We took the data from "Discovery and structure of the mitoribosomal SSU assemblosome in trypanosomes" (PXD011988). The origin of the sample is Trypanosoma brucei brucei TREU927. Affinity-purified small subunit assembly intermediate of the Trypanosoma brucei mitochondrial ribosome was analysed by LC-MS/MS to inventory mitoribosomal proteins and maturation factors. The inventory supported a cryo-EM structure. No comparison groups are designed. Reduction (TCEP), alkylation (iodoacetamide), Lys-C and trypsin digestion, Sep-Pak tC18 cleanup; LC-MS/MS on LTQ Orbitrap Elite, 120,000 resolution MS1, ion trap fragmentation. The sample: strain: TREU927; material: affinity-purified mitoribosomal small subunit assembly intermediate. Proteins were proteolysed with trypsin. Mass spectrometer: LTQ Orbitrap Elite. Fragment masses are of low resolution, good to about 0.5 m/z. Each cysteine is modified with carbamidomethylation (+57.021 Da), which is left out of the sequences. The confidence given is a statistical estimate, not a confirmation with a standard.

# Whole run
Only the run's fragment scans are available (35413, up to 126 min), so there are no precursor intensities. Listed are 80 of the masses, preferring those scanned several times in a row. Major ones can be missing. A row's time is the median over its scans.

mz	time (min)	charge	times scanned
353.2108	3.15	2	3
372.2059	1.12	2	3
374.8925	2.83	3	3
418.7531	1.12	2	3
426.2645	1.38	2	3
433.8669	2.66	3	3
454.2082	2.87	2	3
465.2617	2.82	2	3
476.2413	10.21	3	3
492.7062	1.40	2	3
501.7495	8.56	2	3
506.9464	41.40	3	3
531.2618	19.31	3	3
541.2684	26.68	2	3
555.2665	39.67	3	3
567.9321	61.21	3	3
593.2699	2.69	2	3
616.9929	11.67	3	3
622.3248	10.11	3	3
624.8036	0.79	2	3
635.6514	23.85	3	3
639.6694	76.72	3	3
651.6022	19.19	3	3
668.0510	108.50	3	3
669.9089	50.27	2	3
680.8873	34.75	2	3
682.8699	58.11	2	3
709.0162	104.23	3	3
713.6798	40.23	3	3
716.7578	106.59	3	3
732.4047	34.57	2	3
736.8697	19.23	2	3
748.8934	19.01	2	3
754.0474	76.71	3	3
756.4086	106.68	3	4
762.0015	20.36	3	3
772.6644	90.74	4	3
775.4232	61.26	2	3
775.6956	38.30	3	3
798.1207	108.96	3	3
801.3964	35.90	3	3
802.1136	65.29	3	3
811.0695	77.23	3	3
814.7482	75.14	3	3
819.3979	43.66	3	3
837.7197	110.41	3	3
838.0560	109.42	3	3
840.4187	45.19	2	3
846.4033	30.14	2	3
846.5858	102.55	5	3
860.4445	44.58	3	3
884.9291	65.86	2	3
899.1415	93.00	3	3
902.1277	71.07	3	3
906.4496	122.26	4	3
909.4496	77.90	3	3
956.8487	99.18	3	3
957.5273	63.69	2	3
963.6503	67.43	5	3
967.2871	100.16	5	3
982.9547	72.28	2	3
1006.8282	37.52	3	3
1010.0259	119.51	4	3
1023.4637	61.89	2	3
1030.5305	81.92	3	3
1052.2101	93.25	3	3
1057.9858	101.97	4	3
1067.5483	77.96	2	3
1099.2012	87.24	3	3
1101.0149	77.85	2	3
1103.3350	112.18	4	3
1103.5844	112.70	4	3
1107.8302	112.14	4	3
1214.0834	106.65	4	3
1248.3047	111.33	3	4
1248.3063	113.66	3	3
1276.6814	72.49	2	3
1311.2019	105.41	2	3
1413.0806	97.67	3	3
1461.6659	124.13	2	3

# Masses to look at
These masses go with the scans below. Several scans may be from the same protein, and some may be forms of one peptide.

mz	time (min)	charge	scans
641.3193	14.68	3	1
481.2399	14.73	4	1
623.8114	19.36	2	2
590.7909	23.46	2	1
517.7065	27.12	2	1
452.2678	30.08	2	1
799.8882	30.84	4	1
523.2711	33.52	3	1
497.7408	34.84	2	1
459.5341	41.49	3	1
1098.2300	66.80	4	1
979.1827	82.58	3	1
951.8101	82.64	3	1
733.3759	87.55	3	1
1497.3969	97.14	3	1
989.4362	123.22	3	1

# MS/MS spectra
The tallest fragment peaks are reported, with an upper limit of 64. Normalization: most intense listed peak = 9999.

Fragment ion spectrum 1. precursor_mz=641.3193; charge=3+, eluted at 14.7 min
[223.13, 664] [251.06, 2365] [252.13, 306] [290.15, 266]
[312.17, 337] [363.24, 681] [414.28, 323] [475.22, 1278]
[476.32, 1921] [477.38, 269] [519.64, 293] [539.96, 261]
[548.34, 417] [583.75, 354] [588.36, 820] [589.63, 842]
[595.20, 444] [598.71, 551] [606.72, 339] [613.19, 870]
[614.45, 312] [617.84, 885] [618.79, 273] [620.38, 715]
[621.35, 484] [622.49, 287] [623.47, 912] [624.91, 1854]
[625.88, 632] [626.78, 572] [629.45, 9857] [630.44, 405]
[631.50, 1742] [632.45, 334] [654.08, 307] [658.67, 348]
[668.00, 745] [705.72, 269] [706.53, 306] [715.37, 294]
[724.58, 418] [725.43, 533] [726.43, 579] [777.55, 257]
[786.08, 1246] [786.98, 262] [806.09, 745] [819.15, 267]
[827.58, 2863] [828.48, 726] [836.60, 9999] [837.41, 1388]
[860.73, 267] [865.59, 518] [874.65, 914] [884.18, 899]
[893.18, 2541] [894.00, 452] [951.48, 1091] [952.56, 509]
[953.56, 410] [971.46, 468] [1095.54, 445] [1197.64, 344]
Hits:
  HLTCTLTGSPEHLYHR: strong, 90%
From: Cytochrome c oxidase subunit 10, putative (Tb11.01.4702, Q382M2)
Matched peaks: 223.13 = a2; 251.06 = b2; 312.17 = y2; 475.22 = y3; 476.32 = y7^2+; 548.34 = y9^2+; 588.36 = y4; 595.20 = b5-18; 613.19 = b5; 668.00 = b12^2+; 724.58 = b13^2+; 725.43 = y5; 726.43 = b6; 786.08 = y13^2+; 806.09 = b14^2+; 827.58 = b7 or y14-18^2+; 836.60 = y14^2+; 874.65 = b15^2+; 884.18 = y15-18^2+ or b8; 893.18 = y15^2+; 951.48 = y7; 952.56 = y7 iso1; 971.46 = b9; 1095.54 = y9; 1197.64 = b11

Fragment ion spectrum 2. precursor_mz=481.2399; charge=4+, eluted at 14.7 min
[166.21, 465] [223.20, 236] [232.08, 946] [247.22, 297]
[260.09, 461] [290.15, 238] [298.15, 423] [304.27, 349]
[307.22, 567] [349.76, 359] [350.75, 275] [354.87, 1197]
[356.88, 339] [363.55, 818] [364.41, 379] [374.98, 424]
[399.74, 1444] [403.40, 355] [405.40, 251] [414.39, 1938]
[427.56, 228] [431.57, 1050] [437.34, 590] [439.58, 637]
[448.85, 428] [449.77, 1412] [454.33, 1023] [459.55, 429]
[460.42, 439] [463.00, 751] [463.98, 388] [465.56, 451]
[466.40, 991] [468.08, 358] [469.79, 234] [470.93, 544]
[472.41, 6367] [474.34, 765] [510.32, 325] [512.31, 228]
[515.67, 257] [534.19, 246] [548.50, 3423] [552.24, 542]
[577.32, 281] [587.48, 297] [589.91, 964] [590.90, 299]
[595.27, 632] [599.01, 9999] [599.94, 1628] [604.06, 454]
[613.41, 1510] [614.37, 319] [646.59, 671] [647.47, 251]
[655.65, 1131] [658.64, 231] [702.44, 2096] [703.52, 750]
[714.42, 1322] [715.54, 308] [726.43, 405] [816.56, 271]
Same neutral mass as scan 1, at another charge and at about the same time. The peaks in common include scan 1's b5, b6 and y9^2+.
Hits:
  HLTCTLTGSPEHLYHR: strong, 90%
From: Cytochrome c oxidase subunit 10, putative (Tb11.01.4702, Q382M2)
Matched peaks: 223.20 = a2; 363.55 = b6^2+ or y5^2+; 399.74 = y10^3+; 414.39 = b7^2+; 512.31 = b4; 548.50 = y9^2+; 595.27 = b5-18; 599.01 = y10^2+; 613.41 = b5; 614.37 = b5 iso1; 655.65 = y11^2+; 726.43 = b6

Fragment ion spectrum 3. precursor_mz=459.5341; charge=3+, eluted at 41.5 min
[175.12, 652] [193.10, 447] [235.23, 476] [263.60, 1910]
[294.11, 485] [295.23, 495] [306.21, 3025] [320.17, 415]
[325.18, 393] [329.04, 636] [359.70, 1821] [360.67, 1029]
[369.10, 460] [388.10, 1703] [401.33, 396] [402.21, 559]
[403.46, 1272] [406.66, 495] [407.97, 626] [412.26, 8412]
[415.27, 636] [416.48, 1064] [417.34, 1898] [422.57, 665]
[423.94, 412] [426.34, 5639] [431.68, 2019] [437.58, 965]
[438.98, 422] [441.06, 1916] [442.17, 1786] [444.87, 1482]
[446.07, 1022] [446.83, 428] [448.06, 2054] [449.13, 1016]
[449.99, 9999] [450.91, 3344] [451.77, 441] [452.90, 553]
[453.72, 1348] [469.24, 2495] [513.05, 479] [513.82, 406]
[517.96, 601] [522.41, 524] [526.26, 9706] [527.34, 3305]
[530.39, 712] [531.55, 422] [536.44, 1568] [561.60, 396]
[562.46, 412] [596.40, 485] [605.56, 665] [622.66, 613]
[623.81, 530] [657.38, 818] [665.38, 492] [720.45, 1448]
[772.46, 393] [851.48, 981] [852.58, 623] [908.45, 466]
Hits:
  WRFDDMGYMR: very strong, 99%
From: Cytochrome c oxidase subunit 10, putative (Tb11.01.4702, Q382M2)
Matched peaks: 175.12 = y1; 263.60 = y4^2+; 306.21 = y2; 325.18 = b2-18; 417.34 = b6-18^2+; 426.34 = b6^2+; 453.72 = precursor-18^3+; 469.24 = y3; 517.96 = y8^2+; 526.26 = y4; 527.34 = y4 iso1; 536.44 = b8^2+; 657.38 = y5; 720.45 = b5; 772.46 = y6; 851.48 = b6; 852.58 = b6 iso1; 908.45 = b7

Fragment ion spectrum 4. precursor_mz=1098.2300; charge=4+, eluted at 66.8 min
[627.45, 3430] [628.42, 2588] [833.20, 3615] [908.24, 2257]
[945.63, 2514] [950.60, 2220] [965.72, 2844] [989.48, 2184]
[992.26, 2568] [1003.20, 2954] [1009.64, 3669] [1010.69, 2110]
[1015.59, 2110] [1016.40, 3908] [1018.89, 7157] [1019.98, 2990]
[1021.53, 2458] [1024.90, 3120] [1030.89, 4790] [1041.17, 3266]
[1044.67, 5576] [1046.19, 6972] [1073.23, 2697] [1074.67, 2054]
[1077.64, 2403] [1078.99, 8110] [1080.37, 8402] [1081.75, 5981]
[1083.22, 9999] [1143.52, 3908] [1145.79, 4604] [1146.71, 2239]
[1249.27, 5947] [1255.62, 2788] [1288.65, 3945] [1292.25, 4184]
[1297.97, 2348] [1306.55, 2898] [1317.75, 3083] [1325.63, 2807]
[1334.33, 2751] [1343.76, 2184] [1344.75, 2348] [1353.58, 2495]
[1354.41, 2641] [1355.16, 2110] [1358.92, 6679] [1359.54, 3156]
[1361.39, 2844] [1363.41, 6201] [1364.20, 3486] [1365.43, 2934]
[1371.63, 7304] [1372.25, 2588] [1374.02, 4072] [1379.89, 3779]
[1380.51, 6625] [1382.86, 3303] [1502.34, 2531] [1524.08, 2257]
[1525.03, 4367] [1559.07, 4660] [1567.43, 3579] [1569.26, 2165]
Hits: no reliable match

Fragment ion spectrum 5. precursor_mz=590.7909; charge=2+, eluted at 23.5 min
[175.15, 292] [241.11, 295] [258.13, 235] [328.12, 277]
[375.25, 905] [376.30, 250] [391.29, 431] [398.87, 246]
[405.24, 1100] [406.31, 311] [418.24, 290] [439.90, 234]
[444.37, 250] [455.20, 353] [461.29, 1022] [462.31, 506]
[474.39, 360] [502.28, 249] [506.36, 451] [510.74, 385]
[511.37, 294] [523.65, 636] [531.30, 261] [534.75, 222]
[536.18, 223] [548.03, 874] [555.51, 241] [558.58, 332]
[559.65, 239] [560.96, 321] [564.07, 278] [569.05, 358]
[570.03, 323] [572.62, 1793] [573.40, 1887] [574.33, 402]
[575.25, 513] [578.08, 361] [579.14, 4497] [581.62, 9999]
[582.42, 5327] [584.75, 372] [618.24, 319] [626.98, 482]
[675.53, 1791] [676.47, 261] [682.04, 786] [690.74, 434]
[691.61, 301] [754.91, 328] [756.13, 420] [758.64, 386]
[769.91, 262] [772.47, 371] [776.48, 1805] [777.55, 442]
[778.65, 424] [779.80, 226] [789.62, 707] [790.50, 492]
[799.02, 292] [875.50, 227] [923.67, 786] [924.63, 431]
Hits:
  CPFTSNVSIR: very strong, 99%
From: 40S ribosomal proteins S11, putative (Tb10.70.7695, Q38CI4)
Matched peaks: 175.15 = y1; 258.13 = b2; 375.25 = y3; 376.30 = y3 iso1; 405.24 = b3; 406.31 = b3 iso1; 474.39 = y4; 506.36 = b4; 575.25 = b5-18; 581.62 = precursor-18^2+; 675.53 = y6; 676.47 = y6 iso1; 776.48 = y7; 777.55 = y7 iso1; 875.50 = b8-18; 923.67 = y8; 924.63 = y8 iso1

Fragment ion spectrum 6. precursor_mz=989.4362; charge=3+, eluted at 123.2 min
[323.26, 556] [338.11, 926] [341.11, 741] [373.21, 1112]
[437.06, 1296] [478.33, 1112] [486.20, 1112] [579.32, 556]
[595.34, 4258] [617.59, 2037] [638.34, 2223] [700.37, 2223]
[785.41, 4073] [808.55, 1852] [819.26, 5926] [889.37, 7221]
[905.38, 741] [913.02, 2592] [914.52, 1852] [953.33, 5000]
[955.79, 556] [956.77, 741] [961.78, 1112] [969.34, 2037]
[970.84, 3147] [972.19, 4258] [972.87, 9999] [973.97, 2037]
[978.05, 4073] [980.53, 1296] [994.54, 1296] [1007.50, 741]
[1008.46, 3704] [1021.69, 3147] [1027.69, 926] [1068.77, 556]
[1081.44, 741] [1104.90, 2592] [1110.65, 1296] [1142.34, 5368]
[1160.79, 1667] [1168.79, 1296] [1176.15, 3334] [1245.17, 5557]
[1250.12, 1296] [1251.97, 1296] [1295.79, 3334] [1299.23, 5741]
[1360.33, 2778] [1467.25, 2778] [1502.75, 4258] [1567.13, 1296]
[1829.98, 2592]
Hits: not identified

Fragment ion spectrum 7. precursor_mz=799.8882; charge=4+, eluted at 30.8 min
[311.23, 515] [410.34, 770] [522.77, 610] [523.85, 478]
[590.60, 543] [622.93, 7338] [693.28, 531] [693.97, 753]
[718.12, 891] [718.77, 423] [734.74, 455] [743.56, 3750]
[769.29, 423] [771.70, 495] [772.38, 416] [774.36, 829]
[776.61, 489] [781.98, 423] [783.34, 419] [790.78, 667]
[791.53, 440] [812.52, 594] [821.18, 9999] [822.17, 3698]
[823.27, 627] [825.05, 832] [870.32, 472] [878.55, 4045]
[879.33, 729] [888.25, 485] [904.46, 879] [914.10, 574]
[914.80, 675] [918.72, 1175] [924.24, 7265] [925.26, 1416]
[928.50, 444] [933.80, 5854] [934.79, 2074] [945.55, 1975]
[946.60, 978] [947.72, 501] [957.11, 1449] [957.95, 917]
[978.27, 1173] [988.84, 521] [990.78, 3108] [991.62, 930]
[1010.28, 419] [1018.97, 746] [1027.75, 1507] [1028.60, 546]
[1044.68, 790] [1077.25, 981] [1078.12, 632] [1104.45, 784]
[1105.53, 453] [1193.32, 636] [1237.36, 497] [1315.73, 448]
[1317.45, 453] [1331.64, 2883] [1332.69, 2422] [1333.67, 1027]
Hits:
  NITVHCSPCFDPKPGDEVVVGQCRPLSK: very strong, 99%
From: 40S ribosomal proteins S11, putative (Tb10.70.7695, Q38CI4)
Matched peaks: 311.23 = b3-18; 522.77 = y9^2+; 622.93 = y17^3+; 772.38 = y14^2+; 821.18 = y15^2+; 825.05 = y22^3+; 878.55 = y23^3+; 904.46 = b16-18^2+; 918.72 = b24^3+; 924.24 = y24^3+; 928.50 = y8-17; 933.80 = y17^2+; 945.55 = y8; 946.60 = y8 iso1; 957.11 = y25^3+; 978.27 = b17^2+; 990.78 = y26^3+ or y18^2+; 1027.75 = b18^2+; 1044.68 = y9; 1077.25 = b19^2+; 1193.32 = y21^2+; 1331.64 = b11; 1332.69 = b11 iso1

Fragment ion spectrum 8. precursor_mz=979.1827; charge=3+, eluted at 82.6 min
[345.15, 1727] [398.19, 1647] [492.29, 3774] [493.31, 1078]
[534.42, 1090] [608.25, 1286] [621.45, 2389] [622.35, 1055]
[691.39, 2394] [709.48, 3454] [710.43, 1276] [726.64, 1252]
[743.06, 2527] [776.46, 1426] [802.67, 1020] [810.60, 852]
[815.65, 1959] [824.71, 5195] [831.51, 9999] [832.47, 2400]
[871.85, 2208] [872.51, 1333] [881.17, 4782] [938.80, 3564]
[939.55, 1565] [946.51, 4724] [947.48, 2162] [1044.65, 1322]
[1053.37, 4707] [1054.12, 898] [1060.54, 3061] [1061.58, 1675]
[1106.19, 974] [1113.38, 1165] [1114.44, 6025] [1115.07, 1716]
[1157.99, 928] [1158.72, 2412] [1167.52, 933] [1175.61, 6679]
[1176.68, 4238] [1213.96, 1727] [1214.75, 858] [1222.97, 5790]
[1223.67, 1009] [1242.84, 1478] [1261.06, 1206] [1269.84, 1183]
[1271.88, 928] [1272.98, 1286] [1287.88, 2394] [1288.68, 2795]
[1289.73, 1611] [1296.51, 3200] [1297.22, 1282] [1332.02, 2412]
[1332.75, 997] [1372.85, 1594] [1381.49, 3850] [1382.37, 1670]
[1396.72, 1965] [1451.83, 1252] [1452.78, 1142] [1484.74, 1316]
Hits:
  LHFPITPPPIEIEYLDNDPLEFAVR: very strong, 99%
From: Cytochrome c oxidase subunit 10, putative (Tb11.01.4702, Q382M2)
Matched peaks: 345.15 = y3; 398.19 = b3; 492.29 = y4; 493.31 = y4 iso1; 608.25 = b5; 621.45 = y5; 622.35 = y5 iso1; 691.39 = b6-18; 709.48 = b6; 710.43 = b6 iso1; 726.64 = y12^2+; 743.06 = b13^2+; 815.65 = b14-18^2+; 824.71 = b14^2+; 831.51 = y7; 832.47 = y7 iso1; 881.17 = b15^2+; 938.80 = b16^2+; 946.51 = y8; 947.48 = y8 iso1; 1053.37 = b18^2+; 1060.54 = y9; 1061.58 = y9 iso1; 1114.44 = y19^2+; 1157.99 = b20^2+; 1175.61 = y10; 1176.68 = y10 iso1; 1222.97 = b21^2+; 1242.84 = b11; 1269.84 = y22^2+; 1288.68 = y11; 1289.73 = y11 iso1; 1296.51 = b22^2+; 1332.02 = b23^2+; 1381.49 = b24^2+; 1451.83 = y12; 1452.78 = y12 iso1; 1484.74 = b13

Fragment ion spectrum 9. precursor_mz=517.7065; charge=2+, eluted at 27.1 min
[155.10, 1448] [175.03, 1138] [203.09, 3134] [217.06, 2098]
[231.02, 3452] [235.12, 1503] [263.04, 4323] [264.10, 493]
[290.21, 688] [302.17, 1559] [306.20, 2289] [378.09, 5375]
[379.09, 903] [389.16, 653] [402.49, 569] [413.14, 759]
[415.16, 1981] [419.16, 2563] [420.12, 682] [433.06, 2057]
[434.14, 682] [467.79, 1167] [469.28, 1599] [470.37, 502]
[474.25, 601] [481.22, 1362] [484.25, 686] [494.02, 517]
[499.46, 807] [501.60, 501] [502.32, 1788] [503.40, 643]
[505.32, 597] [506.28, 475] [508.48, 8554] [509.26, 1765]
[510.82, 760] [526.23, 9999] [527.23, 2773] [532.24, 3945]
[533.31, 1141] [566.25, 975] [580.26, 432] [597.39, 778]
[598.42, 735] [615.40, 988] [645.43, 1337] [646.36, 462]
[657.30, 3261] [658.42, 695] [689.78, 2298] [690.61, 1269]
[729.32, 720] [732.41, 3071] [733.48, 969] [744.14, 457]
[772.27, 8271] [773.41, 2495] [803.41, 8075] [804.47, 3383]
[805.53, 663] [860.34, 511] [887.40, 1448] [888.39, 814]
Relative to scan 3, this peptide measures about 342.18 Da lighter. Recurring here: scan 3's y1, y2, y3, y4, y5 and y6. Shifted by that mass: that scan's b5 to 378.09 (b3 here), b7 to 566.25 (b5 here).
Hits:
  FDDMGYMR: very strong, 99%
From: Cytochrome c oxidase subunit 10, putative (Tb11.01.4702, Q382M2)
Matched peaks: 175.03 = y1; 235.12 = a2; 263.04 = b2; 306.20 = y2; 378.09 = b3; 379.09 = b3 iso1; 469.28 = y3; 470.37 = y3 iso1; 481.22 = a4; 508.48 = precursor-18^2+; 526.23 = y4; 527.23 = y4 iso1; 566.25 = b5; 657.30 = y5; 658.42 = y5 iso1; 729.32 = b6; 772.27 = y6; 773.41 = y6 iso1; 860.34 = b7; 887.40 = y7; 888.39 = y7 iso1

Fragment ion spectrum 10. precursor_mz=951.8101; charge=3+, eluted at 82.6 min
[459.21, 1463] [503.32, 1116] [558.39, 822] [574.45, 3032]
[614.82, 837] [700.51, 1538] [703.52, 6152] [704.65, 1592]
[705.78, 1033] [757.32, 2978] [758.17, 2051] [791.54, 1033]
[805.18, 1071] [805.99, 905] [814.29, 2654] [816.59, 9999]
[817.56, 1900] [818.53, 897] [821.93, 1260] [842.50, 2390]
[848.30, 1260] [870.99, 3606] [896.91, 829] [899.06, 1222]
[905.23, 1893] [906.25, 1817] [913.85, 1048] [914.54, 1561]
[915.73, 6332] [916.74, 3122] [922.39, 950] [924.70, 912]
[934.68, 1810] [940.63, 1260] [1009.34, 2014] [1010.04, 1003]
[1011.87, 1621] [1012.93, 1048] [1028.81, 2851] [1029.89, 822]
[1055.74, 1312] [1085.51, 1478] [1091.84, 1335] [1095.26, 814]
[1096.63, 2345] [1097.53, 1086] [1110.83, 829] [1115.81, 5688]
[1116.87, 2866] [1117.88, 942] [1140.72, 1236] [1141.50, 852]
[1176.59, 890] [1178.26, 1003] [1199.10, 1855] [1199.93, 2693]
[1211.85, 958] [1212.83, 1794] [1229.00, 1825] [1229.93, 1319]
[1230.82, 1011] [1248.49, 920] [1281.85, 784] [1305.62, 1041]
Hits: no peptide assigned

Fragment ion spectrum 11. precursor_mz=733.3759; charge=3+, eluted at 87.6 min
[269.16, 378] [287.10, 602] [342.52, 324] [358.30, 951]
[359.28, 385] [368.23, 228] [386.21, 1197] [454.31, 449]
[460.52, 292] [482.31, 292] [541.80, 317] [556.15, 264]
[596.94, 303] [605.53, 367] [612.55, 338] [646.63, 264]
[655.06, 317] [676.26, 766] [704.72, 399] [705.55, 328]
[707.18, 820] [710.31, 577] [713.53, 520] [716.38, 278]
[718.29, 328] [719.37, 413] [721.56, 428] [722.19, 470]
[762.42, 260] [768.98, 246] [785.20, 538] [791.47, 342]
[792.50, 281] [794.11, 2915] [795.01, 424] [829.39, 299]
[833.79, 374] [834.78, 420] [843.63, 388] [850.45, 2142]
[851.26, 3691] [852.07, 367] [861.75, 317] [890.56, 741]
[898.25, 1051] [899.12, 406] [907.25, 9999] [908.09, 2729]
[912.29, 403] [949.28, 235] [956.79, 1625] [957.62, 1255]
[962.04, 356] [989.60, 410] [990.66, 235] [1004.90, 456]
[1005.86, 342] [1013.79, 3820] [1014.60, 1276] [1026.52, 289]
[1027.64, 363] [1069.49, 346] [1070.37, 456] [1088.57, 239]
Hits: not identified

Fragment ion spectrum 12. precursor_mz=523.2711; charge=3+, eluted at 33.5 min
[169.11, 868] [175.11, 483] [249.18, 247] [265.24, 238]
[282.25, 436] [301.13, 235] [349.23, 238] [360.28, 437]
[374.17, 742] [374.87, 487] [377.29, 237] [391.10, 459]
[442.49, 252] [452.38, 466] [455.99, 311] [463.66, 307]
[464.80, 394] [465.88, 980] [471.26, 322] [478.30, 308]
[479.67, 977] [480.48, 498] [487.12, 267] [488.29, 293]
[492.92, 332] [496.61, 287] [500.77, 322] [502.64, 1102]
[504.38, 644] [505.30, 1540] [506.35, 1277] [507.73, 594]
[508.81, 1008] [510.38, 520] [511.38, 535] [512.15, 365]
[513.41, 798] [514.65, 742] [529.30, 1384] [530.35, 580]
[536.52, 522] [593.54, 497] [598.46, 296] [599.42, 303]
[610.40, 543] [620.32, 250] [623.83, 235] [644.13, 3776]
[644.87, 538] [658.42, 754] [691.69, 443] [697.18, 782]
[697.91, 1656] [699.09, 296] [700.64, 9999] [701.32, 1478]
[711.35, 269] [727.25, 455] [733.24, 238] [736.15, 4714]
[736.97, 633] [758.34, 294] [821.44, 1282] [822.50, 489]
Hits: no peptide assigned

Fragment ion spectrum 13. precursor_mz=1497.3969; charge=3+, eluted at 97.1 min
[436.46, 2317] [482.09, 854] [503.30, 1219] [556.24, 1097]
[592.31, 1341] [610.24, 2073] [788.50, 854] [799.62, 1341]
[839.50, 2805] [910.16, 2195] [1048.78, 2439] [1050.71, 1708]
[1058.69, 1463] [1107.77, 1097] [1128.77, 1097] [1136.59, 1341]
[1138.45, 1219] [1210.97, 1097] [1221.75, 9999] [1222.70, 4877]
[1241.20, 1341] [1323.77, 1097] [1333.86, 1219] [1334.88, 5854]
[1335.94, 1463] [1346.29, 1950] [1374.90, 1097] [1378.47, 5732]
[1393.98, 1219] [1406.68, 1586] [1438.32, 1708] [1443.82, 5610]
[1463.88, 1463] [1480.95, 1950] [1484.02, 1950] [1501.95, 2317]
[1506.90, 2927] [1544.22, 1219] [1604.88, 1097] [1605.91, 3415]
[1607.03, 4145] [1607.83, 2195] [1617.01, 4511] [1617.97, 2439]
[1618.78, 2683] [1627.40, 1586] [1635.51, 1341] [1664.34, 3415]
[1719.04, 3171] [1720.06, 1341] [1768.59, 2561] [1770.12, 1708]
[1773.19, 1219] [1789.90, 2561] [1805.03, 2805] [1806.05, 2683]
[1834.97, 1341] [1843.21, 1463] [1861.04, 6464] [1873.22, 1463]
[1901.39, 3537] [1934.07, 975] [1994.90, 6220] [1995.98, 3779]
Hits: none found

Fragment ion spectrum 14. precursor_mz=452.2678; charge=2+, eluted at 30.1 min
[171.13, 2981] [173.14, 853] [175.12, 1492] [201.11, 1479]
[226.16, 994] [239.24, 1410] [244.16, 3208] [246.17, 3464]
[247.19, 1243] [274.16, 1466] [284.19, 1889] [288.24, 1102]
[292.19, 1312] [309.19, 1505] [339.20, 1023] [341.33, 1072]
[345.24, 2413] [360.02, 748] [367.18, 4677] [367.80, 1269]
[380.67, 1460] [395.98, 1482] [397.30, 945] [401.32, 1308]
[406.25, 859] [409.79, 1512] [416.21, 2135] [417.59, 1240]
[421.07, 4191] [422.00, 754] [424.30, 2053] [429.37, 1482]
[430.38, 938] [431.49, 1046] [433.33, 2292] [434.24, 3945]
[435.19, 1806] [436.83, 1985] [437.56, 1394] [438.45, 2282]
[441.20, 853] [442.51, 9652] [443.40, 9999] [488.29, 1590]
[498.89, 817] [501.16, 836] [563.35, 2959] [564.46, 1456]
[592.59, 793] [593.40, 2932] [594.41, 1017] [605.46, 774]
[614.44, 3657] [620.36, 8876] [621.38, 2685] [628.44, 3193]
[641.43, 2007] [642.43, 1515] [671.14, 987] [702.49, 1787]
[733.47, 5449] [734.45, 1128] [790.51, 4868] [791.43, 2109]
Hits:
  IGLGFATPK: very strong, 99%
From: 40S ribosomal proteins S11, putative (Tb10.70.7695, Q38CI4)
Matched peaks: 171.13 = b2; 226.16 = y2-18; 244.16 = y2; 284.19 = b3; 341.33 = b4; 345.24 = y3; 367.18 = y7^2+; 395.98 = y8^2+; 416.21 = y4; 443.40 = precursor-18^2+; 488.29 = b5; 563.35 = y5; 564.46 = y5 iso1; 620.36 = y6; 621.38 = y6 iso1; 733.47 = y7; 734.45 = y7 iso1; 790.51 = y8; 791.43 = y8 iso1

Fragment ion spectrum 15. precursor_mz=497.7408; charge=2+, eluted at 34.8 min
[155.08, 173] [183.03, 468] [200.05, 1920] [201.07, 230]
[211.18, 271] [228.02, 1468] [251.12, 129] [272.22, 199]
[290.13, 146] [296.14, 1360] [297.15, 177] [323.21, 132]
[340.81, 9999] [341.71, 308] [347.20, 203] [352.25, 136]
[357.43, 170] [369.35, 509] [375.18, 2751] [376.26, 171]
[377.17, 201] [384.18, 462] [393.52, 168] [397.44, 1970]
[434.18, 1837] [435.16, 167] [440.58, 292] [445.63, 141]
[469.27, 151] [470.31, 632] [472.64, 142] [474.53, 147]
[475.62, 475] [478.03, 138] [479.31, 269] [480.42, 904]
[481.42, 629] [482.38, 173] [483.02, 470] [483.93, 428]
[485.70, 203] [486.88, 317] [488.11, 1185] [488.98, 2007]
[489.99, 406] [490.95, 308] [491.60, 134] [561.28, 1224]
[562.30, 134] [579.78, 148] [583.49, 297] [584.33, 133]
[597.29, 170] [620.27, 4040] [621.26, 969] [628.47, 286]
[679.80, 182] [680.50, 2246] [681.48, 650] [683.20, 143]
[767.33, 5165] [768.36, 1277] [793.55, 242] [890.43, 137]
Hits:
  NLFWGSDR: very strong, 99%
From: Cytochrome c oxidase subunit 10, putative (Tb11.01.4702, Q382M2)
Matched peaks: 200.05 = a2; 211.18 = b2-17; 228.02 = b2; 347.20 = a3; 375.18 = b3; 376.26 = b3 iso1; 377.17 = y3; 384.18 = y6^2+; 434.18 = y4; 435.16 = y4 iso1; 488.98 = precursor-18^2+; 561.28 = b4; 562.30 = b4 iso1; 620.27 = y5; 621.26 = y5 iso1; 767.33 = y6; 768.36 = y6 iso1

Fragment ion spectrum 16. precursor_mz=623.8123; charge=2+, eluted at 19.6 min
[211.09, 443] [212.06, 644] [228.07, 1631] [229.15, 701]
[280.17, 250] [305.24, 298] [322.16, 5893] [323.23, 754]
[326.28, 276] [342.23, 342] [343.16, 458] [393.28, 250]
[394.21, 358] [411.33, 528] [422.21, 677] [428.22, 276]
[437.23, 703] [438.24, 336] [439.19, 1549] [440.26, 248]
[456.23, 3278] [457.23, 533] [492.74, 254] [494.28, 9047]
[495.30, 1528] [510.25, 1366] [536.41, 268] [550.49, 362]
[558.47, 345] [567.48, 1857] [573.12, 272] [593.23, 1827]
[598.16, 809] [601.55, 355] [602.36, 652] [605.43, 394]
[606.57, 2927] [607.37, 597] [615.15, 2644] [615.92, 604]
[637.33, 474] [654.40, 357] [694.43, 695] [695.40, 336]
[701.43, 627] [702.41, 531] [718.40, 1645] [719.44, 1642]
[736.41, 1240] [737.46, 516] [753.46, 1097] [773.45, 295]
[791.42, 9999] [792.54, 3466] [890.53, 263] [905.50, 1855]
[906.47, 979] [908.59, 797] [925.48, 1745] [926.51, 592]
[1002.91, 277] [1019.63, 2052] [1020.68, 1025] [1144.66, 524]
Hits:
  INNNPTVGDFR: very strong, 99%
From: Cytochrome c oxidase subunit 10, putative (Tb11.01.4702, Q382M2)
Matched peaks: 211.09 = b2-17; 228.07 = b2; 305.24 = y2-17; 322.16 = y2; 342.23 = b3; 428.22 = a4; 437.23 = y3; 439.19 = b4-17; 440.26 = b4-17 iso1; 456.23 = b4; 457.23 = b4 iso1; 494.28 = y4; 495.30 = y4 iso1; 510.25 = y9^2+; 567.48 = y10^2+; 593.23 = y5; 615.15 = precursor-18^2+; 637.33 = b6-17; 654.40 = b6; 694.43 = y6; 695.40 = y6 iso1; 736.41 = b7-17; 737.46 = b7-17 iso1; 753.46 = b7; 773.45 = y7-18; 791.42 = y7; 792.54 = y7 iso1; 905.50 = y8; 906.47 = y8 iso1; 925.48 = b9; 926.51 = b9 iso1; 1019.63 = y9; 1020.68 = y9 iso1

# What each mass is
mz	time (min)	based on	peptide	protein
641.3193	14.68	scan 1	HLTCTLTGSPEHLYHR	Cytochrome c oxidase subunit 10, putative (Q382M2)
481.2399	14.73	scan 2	HLTCTLTGSPEHLYHR	Cytochrome c oxidase subunit 10, putative (Q382M2)
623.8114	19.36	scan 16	INNNPTVGDFR	Cytochrome c oxidase subunit 10, putative (Q382M2)
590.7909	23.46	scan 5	CPFTSNVSIR	40S ribosomal proteins S11, putative (Q38CI4)
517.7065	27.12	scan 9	FDDMGYMR	Cytochrome c oxidase subunit 10, putative (Q382M2)
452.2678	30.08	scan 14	IGLGFATPK	40S ribosomal proteins S11, putative (Q38CI4)
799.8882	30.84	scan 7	NITVHCSPCFDPKPGDEVVVGQCRPLSK	40S ribosomal proteins S11, putative (Q38CI4)
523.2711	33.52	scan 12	not assigned	-
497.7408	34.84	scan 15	NLFWGSDR	Cytochrome c oxidase subunit 10, putative (Q382M2)
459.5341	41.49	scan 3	WRFDDMGYMR	Cytochrome c oxidase subunit 10, putative (Q382M2)
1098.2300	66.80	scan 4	not assigned	-
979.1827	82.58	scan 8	LHFPITPPPIEIEYLDNDPLEFAVR	Cytochrome c oxidase subunit 10, putative (Q382M2)
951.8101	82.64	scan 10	not assigned	-
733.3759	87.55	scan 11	not assigned	-
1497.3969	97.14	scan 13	not assigned	-
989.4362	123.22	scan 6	not assigned	-

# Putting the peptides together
- Scans 1, 2, 3, 8, 9, 15 and 16: 6 peptides of Cytochrome c oxidase subunit 10, putative (Tb11.01.4702, Q382M2). These scans cover residues 21-45, 51-60, 67-77, 86-93 and 99-114 of its 116 residues.
- Scans 5, 7 and 14: 3 peptides of 40S ribosomal proteins S11, putative (Tb10.70.7695, Q38CI4). These scans cover residues 54-62, 74-83 and 122-149 of its 174 residues.